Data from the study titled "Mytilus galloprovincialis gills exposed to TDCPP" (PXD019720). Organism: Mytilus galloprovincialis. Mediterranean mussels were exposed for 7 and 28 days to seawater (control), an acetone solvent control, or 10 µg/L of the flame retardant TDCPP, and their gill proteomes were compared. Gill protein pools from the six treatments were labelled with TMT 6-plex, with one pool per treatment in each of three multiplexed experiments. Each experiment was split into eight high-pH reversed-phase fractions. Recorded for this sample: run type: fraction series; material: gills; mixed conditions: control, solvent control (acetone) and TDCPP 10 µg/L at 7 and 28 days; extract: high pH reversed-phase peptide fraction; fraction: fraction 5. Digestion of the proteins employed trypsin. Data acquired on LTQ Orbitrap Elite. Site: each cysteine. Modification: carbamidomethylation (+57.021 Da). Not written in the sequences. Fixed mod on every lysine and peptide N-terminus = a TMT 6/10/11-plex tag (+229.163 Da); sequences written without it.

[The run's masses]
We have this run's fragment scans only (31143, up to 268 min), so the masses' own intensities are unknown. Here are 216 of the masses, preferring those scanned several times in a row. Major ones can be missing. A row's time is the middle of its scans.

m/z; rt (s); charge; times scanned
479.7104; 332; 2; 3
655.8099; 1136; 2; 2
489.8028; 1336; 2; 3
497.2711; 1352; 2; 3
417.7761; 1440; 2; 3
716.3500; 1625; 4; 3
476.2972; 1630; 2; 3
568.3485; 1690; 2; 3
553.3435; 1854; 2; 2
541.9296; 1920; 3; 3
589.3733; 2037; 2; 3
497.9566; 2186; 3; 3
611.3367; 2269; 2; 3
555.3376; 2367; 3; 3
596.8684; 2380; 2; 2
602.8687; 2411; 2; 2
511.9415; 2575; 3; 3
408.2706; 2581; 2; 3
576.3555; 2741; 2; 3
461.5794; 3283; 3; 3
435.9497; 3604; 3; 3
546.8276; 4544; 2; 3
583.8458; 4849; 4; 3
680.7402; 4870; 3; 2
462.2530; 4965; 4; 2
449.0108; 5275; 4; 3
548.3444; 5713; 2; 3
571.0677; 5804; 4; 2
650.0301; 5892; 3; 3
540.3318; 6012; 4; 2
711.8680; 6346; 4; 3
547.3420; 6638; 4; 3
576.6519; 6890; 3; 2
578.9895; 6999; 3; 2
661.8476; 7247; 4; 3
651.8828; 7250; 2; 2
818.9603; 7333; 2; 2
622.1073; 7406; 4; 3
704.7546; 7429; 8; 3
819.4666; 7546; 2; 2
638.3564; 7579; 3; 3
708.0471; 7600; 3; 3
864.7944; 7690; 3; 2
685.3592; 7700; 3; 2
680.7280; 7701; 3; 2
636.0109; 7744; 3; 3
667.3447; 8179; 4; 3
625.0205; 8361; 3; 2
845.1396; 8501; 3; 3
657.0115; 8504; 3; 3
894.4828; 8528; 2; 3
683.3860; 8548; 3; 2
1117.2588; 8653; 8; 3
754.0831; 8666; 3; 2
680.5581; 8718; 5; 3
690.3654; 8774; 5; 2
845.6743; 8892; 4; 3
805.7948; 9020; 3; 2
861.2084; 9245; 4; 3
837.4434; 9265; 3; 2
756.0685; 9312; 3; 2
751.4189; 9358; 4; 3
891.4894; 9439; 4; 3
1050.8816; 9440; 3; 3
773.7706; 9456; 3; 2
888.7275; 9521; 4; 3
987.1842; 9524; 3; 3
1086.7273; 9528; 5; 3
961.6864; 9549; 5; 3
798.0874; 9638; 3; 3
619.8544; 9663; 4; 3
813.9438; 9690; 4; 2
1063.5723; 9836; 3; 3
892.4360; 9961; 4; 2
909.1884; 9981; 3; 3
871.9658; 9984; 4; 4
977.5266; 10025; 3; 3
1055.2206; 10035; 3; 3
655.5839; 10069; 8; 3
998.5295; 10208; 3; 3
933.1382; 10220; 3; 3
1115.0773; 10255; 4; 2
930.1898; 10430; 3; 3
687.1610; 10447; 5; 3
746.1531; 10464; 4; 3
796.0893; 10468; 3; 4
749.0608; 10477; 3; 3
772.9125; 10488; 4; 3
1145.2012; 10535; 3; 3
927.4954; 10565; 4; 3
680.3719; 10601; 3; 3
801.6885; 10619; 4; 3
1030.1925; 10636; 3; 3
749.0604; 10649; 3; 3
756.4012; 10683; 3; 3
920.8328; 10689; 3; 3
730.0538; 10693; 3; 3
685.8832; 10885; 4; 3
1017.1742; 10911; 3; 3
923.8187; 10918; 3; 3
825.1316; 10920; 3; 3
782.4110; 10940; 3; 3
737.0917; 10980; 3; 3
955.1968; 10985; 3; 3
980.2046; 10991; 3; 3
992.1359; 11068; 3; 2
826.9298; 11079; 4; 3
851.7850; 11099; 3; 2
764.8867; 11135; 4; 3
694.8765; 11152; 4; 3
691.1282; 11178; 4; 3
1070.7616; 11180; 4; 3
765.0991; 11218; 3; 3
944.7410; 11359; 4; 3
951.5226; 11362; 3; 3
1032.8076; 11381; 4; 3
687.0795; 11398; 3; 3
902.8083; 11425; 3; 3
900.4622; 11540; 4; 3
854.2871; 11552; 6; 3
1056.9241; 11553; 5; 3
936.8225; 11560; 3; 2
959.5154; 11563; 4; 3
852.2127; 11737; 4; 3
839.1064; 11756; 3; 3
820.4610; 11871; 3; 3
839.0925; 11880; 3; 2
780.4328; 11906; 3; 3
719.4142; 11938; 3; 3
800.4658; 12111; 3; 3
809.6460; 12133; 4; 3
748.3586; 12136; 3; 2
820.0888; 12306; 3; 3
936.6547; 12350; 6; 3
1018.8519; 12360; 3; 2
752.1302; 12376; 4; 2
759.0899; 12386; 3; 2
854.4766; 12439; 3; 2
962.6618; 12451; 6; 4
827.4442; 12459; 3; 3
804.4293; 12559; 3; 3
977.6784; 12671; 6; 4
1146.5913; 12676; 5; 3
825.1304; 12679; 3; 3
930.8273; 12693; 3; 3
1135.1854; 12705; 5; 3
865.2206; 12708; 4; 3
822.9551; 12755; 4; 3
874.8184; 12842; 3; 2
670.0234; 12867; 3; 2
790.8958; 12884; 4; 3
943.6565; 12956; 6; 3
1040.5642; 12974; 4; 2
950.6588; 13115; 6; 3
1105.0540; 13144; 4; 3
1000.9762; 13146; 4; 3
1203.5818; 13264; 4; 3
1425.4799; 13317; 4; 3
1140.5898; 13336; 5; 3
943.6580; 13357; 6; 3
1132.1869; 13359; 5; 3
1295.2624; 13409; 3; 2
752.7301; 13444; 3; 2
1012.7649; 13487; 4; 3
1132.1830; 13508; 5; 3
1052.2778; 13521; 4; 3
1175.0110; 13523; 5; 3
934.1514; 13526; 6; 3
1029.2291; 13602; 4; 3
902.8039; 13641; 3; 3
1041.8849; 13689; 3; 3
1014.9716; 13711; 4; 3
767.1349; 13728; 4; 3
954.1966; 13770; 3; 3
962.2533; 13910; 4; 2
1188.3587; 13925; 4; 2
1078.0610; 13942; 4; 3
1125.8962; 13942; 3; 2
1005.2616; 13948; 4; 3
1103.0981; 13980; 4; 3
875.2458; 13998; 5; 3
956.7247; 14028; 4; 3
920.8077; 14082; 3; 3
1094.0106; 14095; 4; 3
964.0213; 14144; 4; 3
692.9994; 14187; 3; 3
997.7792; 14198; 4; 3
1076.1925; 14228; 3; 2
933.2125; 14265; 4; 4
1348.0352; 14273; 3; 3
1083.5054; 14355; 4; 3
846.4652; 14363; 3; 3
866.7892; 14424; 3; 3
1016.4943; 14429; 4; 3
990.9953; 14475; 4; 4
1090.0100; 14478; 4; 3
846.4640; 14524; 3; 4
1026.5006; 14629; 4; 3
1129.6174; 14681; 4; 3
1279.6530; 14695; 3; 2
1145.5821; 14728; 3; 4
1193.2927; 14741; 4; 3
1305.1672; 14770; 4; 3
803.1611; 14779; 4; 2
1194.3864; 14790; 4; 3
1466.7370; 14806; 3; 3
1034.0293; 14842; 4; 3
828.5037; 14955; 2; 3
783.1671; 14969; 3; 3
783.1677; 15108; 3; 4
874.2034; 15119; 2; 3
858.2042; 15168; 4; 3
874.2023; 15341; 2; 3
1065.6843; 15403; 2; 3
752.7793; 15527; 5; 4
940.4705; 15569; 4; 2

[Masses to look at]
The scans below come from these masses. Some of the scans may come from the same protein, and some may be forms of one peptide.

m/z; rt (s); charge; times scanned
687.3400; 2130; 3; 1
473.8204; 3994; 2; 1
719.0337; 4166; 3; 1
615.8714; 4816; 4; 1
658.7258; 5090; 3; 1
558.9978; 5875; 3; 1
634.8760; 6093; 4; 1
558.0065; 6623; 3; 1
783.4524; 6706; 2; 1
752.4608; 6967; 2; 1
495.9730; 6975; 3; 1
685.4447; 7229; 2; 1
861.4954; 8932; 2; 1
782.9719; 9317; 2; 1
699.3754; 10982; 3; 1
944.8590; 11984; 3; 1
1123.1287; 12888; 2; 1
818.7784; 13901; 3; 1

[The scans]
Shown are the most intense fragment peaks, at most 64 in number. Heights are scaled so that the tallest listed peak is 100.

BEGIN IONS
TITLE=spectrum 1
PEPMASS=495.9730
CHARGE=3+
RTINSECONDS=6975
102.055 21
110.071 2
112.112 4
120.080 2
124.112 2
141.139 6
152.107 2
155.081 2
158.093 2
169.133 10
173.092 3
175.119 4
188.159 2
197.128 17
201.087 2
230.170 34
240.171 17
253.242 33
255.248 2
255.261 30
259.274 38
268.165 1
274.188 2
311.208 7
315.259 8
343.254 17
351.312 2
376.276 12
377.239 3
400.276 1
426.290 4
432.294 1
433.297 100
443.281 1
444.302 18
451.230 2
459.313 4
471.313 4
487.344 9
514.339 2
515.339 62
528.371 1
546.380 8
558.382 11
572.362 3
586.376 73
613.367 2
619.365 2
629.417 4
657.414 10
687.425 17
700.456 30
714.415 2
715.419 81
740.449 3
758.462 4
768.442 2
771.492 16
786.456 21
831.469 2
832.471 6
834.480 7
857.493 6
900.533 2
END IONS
Assignments:
m/z 376.276: y1
m/z 433.297: y2
m/z 546.380: y3
m/z 629.417: y4
m/z 700.456: y5
m/z 771.492: y6
m/z 900.533: y7
m/z 343.254: b1
m/z 444.302: b2
m/z 515.339: b3
m/z 586.376: b4
m/z 715.419: b5
m/z 786.456: b6
m/z 857.493: b7
m/z 528.371: y3-H2O
m/z 426.290: b2-H2O
m/z 768.442: b6-H2O
m/z 315.259: a1
m/z 487.344: a3
m/z 558.382: a4
m/z 687.425: a5
m/z 758.462: a6
m/z 155.081: AT(-h2o) internal
m/z 169.133: T(-h2o)I-CO internal
m/z 173.092: TA internal
m/z 197.128: T(-h2o)I internal
m/z 201.087: AE internal
m/z 268.165: AT(-h2o)I internal
m/z 102.055: Imm-E
m/z 230.170: whole tag
Ranking:
  ITAAEAAT(-h2o)IGK (prob. 90%)

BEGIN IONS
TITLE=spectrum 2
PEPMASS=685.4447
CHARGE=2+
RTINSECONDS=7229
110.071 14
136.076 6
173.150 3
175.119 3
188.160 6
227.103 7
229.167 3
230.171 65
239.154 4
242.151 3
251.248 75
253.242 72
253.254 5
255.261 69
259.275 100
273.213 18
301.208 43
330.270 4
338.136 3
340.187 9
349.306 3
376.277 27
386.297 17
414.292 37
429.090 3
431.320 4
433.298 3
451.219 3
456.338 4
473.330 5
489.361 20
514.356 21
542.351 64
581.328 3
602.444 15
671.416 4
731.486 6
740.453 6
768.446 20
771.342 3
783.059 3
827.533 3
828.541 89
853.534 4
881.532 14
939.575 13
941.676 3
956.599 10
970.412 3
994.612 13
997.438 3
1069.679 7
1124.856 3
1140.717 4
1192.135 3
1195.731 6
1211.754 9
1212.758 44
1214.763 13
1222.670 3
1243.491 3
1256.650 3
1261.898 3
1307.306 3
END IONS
Assignments:
m/z 376.277: y1
m/z 489.361: y2
m/z 602.444: y3
m/z 731.486: y4
m/z 828.541: y5
m/z 956.599: y6
m/z 1069.679: y7
m/z 301.208: b1
m/z 414.292: b2
m/z 542.351: b3
m/z 768.446: b5
m/z 881.532: b6
m/z 994.612: b7
m/z 939.575: y6-NH3
m/z 273.213: a1
m/z 386.297: a2
m/z 514.356: a3
m/z 740.453: a5
m/z 853.534: a6
m/z 227.103: PE internal
m/z 242.151: LQ internal
m/z 340.187: PEL internal
m/z 230.171: whole tag
Ranking:
  ALQPELIK (prob. 99%)

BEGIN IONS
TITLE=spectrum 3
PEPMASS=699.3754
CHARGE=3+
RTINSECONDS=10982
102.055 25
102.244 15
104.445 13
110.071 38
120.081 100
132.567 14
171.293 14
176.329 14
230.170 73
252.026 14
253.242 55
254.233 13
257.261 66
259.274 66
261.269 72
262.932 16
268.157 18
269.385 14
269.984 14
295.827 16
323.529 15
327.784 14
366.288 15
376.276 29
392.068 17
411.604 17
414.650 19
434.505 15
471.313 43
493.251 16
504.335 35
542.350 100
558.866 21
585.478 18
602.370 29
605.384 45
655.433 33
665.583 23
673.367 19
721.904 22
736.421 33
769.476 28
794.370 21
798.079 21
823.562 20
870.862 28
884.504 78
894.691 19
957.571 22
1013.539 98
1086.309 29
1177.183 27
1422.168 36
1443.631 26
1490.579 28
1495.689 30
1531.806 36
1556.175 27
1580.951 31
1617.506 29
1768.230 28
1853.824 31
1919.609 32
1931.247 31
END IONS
Assignments:
m/z 376.276: y1
m/z 504.335: y2
m/z 605.384: y3
m/z 736.421: y4
m/z 471.313: b2
m/z 542.350: b3
m/z 655.433: b4
m/z 769.476: b5
m/z 884.504: b6
m/z 1013.539: b7
m/z 102.055: Imm-E
m/z 120.081: Imm-F
m/z 230.170: whole tag
Ranking:
  LQALNDEFEAMTQK (prob. 99%)

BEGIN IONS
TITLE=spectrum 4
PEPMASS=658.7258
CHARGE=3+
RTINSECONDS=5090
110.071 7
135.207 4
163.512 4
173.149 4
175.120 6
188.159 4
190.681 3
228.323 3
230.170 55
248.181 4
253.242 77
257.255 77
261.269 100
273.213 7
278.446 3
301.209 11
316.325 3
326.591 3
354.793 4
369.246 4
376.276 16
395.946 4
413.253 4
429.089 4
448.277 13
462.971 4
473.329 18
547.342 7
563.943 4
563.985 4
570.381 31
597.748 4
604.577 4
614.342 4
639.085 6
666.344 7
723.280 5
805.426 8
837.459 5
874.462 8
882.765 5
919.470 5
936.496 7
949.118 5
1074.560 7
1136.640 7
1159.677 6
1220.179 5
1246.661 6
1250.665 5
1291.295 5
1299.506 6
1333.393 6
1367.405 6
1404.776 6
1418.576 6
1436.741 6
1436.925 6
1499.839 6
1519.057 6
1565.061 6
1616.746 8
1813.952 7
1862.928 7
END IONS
Assignments:
m/z 376.276: y1
m/z 473.329: y2
m/z 570.381: y3
m/z 301.209: b1
m/z 448.277: b2
m/z 547.342: b3
m/z 805.426: b5
m/z 919.470: b6
m/z 1404.776: b8
m/z 273.213: a1
m/z 230.170: whole tag
Ranking:
  AFVEENKQPPK (prob. 99%)

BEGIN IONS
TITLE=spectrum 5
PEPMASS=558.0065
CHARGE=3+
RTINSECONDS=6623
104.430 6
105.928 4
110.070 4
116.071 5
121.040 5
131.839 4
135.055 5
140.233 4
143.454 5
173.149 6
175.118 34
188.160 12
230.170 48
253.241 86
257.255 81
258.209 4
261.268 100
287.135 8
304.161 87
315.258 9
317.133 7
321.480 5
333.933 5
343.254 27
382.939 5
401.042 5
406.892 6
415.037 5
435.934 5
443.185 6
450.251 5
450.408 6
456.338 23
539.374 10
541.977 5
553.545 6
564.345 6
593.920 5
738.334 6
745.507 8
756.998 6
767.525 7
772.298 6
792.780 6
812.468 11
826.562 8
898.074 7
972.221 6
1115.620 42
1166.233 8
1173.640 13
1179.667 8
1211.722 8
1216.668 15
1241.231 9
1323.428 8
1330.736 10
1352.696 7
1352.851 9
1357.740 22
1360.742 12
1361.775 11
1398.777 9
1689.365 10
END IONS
Assignments:
m/z 175.118: y1
m/z 304.161: y2
m/z 1115.620: y7
m/z 1216.668: y8
m/z 343.254: b1
m/z 456.338: b2
m/z 767.525: b5
m/z 287.135: y2-NH3
m/z 539.374: b3-H2O
m/z 315.258: a1
m/z 812.468: PLEKD internal
m/z 230.170: whole tag
Ranking:
  LLTPLEKDER (prob. 99%)

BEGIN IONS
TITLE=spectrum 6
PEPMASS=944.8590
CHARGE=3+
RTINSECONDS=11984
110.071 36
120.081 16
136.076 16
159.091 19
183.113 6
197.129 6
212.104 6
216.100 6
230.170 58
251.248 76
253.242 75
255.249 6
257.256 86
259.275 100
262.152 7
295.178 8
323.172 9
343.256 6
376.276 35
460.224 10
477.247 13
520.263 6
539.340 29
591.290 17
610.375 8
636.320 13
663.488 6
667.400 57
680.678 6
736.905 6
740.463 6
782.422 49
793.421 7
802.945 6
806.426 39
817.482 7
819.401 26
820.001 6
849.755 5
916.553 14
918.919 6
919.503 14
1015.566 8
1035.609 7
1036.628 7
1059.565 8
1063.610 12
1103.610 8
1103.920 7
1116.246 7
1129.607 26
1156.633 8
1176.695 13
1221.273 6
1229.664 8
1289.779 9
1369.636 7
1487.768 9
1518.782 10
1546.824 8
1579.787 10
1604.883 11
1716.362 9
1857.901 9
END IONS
Assignments:
m/z 376.276: y1
m/z 539.340: y2
m/z 610.375: y3
m/z 667.400: y4
m/z 782.422: y5
m/z 1129.607: y8
m/z 460.224: b2
m/z 817.482: b3
m/z 916.553: b4
m/z 1063.610: b5
m/z 1176.695: b6
m/z 1289.779: b7
m/z 1604.883: b10
m/z 802.945: b10++
m/z 1103.610: b16-NH3++
m/z 120.081: Imm-F
m/z 136.076: Imm-Y
m/z 230.170: whole tag
Ranking:
  DDKVFLLGEEVALYDGAYK (prob. 99%)

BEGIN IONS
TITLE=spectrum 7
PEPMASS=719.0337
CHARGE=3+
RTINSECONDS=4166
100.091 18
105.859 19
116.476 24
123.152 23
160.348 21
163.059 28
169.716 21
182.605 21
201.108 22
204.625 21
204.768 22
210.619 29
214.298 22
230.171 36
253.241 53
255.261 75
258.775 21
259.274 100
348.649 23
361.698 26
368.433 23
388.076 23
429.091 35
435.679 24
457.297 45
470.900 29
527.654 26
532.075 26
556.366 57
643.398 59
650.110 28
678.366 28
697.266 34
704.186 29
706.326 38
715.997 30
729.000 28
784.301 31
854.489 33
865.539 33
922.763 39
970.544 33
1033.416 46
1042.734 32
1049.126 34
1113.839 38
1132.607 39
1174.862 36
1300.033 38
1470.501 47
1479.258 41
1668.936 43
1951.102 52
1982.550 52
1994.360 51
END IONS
Assignments:
m/z 706.326: y6
m/z 457.297: b2
m/z 556.366: b3
m/z 643.398: b4
m/z 854.489: b6
m/z 230.171: whole tag
Ranking:
  NLVSPNNPQQQTAACQR (prob. 90%)

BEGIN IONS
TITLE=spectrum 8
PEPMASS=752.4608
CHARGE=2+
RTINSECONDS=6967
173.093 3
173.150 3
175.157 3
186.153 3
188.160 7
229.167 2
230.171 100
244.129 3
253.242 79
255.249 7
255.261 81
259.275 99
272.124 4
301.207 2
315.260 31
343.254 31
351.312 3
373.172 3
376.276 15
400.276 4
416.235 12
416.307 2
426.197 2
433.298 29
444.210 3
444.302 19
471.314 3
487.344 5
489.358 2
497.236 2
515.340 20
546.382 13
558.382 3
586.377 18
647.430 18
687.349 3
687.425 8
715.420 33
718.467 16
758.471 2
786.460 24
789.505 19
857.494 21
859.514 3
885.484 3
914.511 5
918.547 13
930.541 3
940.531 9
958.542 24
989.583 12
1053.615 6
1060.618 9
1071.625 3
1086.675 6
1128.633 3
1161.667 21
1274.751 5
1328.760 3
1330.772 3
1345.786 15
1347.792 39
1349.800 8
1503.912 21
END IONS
Relative to scan 1, this peptide measures about 18.01 Da heavier. Shared peaks include scan 1's b3, b4, b5, b6, b7, y1, y2 and y3. Shifted by that mass: that scan's y4 to 647.430, y5 to 718.467, y6 to 789.505, y7 to 918.547.
Assignments:
m/z 376.276: y1
m/z 433.298: y2
m/z 546.382: y3
m/z 647.430: y4
m/z 718.467: y5
m/z 789.505: y6
m/z 918.547: y7
m/z 989.583: y8
m/z 1060.618: y9
m/z 1161.667: y10
m/z 343.254: b1
m/z 444.302: b2
m/z 515.340: b3
m/z 586.377: b4
m/z 715.420: b5
m/z 786.460: b6
m/z 857.494: b7
m/z 958.542: b8
m/z 1071.625: b9
m/z 940.531: b8-H2O
m/z 1053.615: b9-H2O
m/z 315.260: a1
m/z 416.307: a2
m/z 487.344: a3
m/z 558.382: a4
m/z 687.425: a5
m/z 930.541: a8
m/z 1503.912: parent
m/z 173.093: TA internal
m/z 244.129: TAA internal
m/z 272.124: AAE internal
m/z 373.172: TAAE internal
m/z 230.171: whole tag
Ranking:
  ITAAEAATIGK (prob. 99%)

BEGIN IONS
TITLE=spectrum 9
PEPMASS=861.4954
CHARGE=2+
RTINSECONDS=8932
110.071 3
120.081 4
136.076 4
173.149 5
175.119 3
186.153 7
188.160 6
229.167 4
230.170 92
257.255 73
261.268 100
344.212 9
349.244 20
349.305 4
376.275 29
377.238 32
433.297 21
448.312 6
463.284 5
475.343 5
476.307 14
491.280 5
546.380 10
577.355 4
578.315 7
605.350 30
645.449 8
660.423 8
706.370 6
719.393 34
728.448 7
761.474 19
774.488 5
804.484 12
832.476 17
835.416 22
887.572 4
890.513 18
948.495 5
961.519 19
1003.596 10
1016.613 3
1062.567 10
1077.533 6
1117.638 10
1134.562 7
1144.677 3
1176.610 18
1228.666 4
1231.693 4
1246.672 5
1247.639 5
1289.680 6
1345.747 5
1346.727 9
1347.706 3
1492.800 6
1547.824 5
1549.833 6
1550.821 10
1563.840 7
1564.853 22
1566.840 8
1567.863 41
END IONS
Assignments:
m/z 376.275: y1
m/z 433.297: y2
m/z 546.380: y3
m/z 660.423: y4
m/z 761.474: y5
m/z 890.513: y6
m/z 1003.596: y7
m/z 1117.638: y8
m/z 1246.672: y9
m/z 1345.747: y10
m/z 377.238: b1
m/z 476.307: b2
m/z 605.350: b3
m/z 719.393: b4
m/z 832.476: b5
m/z 961.519: b6
m/z 1062.567: b7
m/z 1176.610: b8
m/z 1228.666: y9-H2O
m/z 349.244: a1
m/z 448.312: a2
m/z 577.355: a3
m/z 804.484: a5
m/z 120.081: Imm-F
m/z 230.170: whole tag
Ranking:
  FVENIETNLGK (prob. 99%)

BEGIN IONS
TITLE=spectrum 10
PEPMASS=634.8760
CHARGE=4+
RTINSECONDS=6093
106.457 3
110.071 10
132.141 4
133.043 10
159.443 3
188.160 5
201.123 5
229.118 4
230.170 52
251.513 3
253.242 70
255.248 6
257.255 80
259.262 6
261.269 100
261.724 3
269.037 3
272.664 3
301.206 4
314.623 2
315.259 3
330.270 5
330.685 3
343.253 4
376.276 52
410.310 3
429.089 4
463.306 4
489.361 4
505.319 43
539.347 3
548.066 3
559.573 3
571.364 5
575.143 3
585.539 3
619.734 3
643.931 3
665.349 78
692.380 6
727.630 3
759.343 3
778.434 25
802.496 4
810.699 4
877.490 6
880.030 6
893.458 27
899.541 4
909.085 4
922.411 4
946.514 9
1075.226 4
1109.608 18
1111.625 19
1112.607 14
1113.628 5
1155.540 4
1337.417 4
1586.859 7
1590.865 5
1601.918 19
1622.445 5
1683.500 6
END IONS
Assignments:
m/z 376.276: y1
m/z 505.319: y2
m/z 665.349: y3
m/z 778.434: y4
m/z 893.458: y5
m/z 880.030: b9++
m/z 133.043: Imm-C(cam)
m/z 230.170: whole tag
Ranking:
  KKELETNIDICEK (prob. 90%)

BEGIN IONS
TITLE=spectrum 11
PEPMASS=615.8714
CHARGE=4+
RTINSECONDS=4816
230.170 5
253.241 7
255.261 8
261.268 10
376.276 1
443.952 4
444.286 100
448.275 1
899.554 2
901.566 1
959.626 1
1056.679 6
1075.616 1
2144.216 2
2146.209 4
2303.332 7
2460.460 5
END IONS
Against scan 4, this peptide measures about 486.30 Da heavier. Shared peaks include scan 4's b2 and y1. Shifted by that mass: scan 4's y2 to 959.626 (y4 here), y3 to 1056.679 (y5 here).
Assignments:
m/z 376.276: y1
m/z 959.626: y4
m/z 1056.679: y5
m/z 448.275: b2
m/z 2460.460: parent
m/z 230.170: whole tag
Ranking:
  AFVEENKQPPKEK (prob. 90%)

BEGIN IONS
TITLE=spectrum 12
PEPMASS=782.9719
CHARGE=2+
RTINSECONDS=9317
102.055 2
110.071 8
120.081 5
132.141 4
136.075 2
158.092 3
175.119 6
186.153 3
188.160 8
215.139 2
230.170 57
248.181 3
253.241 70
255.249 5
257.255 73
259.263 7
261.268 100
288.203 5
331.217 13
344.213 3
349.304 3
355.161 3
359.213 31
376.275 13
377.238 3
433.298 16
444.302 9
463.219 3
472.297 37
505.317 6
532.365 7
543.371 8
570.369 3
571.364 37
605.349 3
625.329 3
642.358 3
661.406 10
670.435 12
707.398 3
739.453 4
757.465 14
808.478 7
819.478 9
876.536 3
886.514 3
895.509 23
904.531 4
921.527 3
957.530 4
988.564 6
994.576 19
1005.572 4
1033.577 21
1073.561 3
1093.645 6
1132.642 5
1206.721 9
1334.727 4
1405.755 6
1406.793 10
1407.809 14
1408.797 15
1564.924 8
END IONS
Assignments:
m/z 376.275: y1
m/z 433.298: y2
m/z 532.365: y3
m/z 661.406: y4
m/z 808.478: y5
m/z 895.509: y6
m/z 994.576: y7
m/z 1093.645: y8
m/z 1206.721: y9
m/z 359.213: b1
m/z 472.297: b2
m/z 571.364: b3
m/z 670.435: b4
m/z 757.465: b5
m/z 904.531: b6
m/z 1033.577: b7
m/z 1132.642: b8
m/z 739.453: b5-H2O
m/z 886.514: b6-H2O
m/z 331.217: a1
m/z 444.302: a2
m/z 543.371: a3
m/z 876.536: a6
m/z 1564.924: parent
m/z 463.219: VSFE internal
m/z 102.055: Imm-E
m/z 120.081: Imm-F
m/z 230.170: whole tag
Ranking:
  ELVVSFEVGK (prob. 99%)

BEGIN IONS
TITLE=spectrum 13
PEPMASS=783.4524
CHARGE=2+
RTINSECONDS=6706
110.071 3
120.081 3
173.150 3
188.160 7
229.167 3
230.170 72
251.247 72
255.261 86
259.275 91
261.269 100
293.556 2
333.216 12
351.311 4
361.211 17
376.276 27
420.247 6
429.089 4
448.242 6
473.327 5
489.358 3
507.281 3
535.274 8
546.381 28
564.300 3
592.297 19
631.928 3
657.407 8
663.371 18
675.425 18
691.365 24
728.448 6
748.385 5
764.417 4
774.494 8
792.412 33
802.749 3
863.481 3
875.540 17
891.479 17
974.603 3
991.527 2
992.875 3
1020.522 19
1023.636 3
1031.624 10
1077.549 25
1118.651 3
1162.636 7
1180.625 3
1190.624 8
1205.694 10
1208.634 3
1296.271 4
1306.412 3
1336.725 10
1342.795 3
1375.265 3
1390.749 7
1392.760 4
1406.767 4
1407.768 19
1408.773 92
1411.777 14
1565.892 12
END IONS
Assignments:
m/z 376.276: y1
m/z 489.358: y2
m/z 546.381: y3
m/z 675.425: y4
m/z 774.494: y5
m/z 875.540: y6
m/z 974.603: y7
m/z 1031.624: y8
m/z 1205.694: y10
m/z 361.211: b1
m/z 448.242: b2
m/z 535.274: b3
m/z 592.297: b4
m/z 691.365: b5
m/z 792.412: b6
m/z 891.479: b7
m/z 1020.522: b8
m/z 1077.549: b9
m/z 1190.624: b10
m/z 657.407: y4-H2O
m/z 333.216: a1
m/z 420.247: a2
m/z 507.281: a3
m/z 564.300: a4
m/z 663.371: a5
m/z 764.417: a6
m/z 863.481: a7
m/z 1162.636: a10
m/z 1565.892: parent
m/z 230.170: whole tag
Ranking:
  MSSGVTVEGIK (prob. 99%)

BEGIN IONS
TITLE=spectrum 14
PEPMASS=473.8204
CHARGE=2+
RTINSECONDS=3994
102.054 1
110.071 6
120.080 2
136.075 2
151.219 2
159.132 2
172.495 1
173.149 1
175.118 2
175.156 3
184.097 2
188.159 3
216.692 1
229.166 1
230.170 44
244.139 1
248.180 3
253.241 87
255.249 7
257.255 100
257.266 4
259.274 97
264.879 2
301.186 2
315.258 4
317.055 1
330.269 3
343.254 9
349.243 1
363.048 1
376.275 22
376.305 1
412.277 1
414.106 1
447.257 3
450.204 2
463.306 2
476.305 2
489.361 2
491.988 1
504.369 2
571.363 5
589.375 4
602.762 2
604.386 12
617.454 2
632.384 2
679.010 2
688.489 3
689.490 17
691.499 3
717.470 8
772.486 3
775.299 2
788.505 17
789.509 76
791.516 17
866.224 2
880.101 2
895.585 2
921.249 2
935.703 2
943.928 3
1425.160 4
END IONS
Assignments: none made
Ranking: no reliable match

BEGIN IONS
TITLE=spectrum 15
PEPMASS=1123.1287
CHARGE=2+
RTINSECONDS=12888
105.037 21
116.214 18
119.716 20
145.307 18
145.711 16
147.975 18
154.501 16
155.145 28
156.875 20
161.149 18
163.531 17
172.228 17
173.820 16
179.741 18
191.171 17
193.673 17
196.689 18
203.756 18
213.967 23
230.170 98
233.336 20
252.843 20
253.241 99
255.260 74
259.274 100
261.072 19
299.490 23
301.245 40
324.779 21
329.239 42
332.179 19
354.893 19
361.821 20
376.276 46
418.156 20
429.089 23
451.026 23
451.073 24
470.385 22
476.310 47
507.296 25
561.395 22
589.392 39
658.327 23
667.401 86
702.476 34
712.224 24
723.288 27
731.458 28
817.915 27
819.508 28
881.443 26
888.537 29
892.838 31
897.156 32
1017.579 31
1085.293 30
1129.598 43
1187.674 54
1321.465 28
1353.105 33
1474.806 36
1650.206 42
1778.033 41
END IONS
Compared with scan 6, the neutral mass is about 587.31 Da lighter. The peaks in common include that scan's y1, y4 and y8. Moved by the same mass: that scan's b4 to 329.239 (b1 here), b5 to 476.310 (b2 here), b6 to 589.392 (b3 here), b7 to 702.476 (b4 here), b10 to 1017.579 (b7 here).
Assignments:
m/z 376.276: y1
m/z 667.401: y4
m/z 1129.598: y8
m/z 329.239: b1
m/z 476.310: b2
m/z 589.392: b3
m/z 702.476: b4
m/z 888.537: b6
m/z 1017.579: b7
m/z 1187.674: b9
m/z 301.245: a1
m/z 561.395: a3
m/z 230.170: whole tag
Ranking:
  VFLLGEEVALYDGAYK (prob. 99%)

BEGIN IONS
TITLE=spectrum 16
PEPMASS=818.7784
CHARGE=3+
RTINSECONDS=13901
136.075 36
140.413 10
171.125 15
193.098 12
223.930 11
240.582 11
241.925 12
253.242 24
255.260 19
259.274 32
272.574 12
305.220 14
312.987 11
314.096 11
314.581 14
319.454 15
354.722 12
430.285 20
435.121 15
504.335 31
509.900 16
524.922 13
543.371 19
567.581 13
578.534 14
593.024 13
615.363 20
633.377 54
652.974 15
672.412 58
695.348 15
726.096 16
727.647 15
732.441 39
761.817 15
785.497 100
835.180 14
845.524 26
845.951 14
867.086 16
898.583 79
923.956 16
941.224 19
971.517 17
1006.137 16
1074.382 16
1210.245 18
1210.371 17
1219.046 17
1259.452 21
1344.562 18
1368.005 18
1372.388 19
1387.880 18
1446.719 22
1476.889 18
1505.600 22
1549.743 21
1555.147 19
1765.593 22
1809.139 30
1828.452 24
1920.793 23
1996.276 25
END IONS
Assignments:
m/z 504.335: y2
m/z 633.377: y3
m/z 732.441: y4
m/z 845.524: y5
m/z 430.285: b2
m/z 543.371: b3
m/z 672.412: b4
m/z 785.497: b5
m/z 898.583: b6
m/z 1446.719: b11
m/z 615.363: y3-H2O
m/z 136.075: Imm-Y
Ranking:
  SILELLCDESGYLVEQK (prob. 99%)

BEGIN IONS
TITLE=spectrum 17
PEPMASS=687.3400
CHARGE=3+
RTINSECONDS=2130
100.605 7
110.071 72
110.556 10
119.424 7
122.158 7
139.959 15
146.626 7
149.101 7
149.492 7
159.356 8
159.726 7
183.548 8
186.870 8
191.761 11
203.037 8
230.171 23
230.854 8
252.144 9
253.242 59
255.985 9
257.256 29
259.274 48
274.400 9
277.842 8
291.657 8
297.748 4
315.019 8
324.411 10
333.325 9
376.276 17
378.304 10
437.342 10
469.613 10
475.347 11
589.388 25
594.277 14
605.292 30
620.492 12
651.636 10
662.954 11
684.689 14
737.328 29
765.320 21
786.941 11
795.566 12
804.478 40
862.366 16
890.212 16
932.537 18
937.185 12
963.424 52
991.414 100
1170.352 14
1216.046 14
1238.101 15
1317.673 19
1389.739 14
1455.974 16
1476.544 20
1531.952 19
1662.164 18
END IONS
Assignments:
m/z 376.276: y1
m/z 475.347: y2
m/z 589.388: y3
m/z 804.478: y5
m/z 932.537: y6
m/z 605.292: b3
m/z 765.320: b4
m/z 862.366: b5
m/z 991.414: b6
m/z 737.328: a4
m/z 963.424: a6
m/z 110.071: Imm-H
m/z 230.171: whole tag
Ranking:
  CTNCPEHQSQNVK (prob. 99%)

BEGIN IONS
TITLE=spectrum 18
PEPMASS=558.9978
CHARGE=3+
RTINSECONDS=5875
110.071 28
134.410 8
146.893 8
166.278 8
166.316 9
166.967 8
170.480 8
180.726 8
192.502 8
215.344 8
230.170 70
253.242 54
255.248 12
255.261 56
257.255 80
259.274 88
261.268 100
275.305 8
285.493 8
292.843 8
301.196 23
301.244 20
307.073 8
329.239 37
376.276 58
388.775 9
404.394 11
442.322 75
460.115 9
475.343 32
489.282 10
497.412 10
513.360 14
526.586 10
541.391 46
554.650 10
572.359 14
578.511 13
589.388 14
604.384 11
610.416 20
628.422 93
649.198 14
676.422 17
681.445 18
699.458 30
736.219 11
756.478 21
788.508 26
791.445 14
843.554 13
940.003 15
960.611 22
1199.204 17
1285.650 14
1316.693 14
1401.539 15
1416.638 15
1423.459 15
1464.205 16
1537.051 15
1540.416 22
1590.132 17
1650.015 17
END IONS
Assignments:
m/z 376.276: y1
m/z 475.343: y2
m/z 589.388: y3
m/z 676.422: y4
m/z 791.445: y5
m/z 329.239: b1
m/z 442.322: b2
m/z 541.391: b3
m/z 628.422: b4
m/z 699.458: b5
m/z 756.478: b6
m/z 572.359: y3-NH3
m/z 610.416: b4-H2O
m/z 681.445: b5-H2O
m/z 301.244: a1
m/z 230.170: whole tag
Ranking:
  VLVSAGQDSNVK (prob. 99%)

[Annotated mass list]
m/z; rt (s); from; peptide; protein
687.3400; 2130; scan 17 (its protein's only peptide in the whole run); CTNCPEHQSQNVK; Uncharacterized protein (A0A8B6CXJ4) (rests on one peptide)
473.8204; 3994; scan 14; not assigned; -
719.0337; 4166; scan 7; NLVSPNNPQQQTAACQR; General vesicular transport factor p115 (A0A8B6BYG9)
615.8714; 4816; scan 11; AFVEENKQPPKEK; Dynein regulatry complex protein 1 (A0A8B6DGU4)
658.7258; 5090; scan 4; AFVEENKQPPK; Dynein regulatry complex protein 1 (A0A8B6DGU4)
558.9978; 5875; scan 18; VLVSAGQDSNVK; Actin-interacting protein 1 (A0A8B6HDB4)
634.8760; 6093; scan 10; KKELETNIDICEK; Dynein axonemal heavy chain 7 (A0A8B6GAC6)
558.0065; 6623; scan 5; LLTPLEKDER; Dynein regulatry complex protein 1 (A0A8B6DGU4)
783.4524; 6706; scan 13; MSSGVTVEGIK; Profilin (A0A8B6FT25)
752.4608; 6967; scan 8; ITAAEAATIGK; Profilin (A0A8B6FT25)
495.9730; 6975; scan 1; ITAAEAAT(-h2o)IGK; Profilin (A0A8B6FT25)
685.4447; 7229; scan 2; ALQPELIK; Dynein axonemal heavy chain 7 (A0A8B6GAC6)
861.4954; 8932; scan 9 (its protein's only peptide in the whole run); FVENIETNLGK; Uncharacterized protein (A0A8B6DP87) (rests on one peptide)
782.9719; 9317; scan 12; ELVVSFEVGK; Actin-interacting protein 1 (A0A8B6HDB4)
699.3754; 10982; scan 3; LQALNDEFEAMTQK; Dynein axonemal heavy chain 7 (A0A8B6GAC6)
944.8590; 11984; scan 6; DDKVFLLGEEVALYDGAYK; Pyruvate dehydrogenase E1 component subunit beta (A0A8B6FHZ6)
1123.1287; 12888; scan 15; VFLLGEEVALYDGAYK; Pyruvate dehydrogenase E1 component subunit beta (A0A8B6FHZ6)
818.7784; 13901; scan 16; SILELLCDESGYLVEQK; Dynein regulatry complex protein 1 (A0A8B6DGU4)

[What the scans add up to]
- Scans 1, 8 and 13: 2 peptides of Profilin (MGAL_10B041021, A0A8B6FT25). These scans cover residues 47-57 and 68-78 of its 139 residues.
- Scans 2, 3 and 10: 3 peptides of Dynein axonemal heavy chain 7 (MGAL_10B059751, A0A8B6GAC6). These scans cover residues 1906-1913 and 2140-2166 of its 3324 residues.
- Scans 4, 5, 11 and 16: 4 peptides of Dynein regulatry complex protein 1 (MGAL_10B004609, A0A8B6DGU4). These scans cover residues 495-511, 515-524 and 619-631 of its 735 residues.
- Scans 6 and 15: 2 peptides of Pyruvate dehydrogenase E1 component subunit beta (MGAL_10B004524, A0A8B6FHZ6). These scans cover residues 52-70 of its 362 residues.
- Scans 12 and 18: 2 peptides of Actin-interacting protein 1 (MGAL_10B076930, A0A8B6HDB4). These scans cover residues 267-276 and 583-594 of its 599 residues.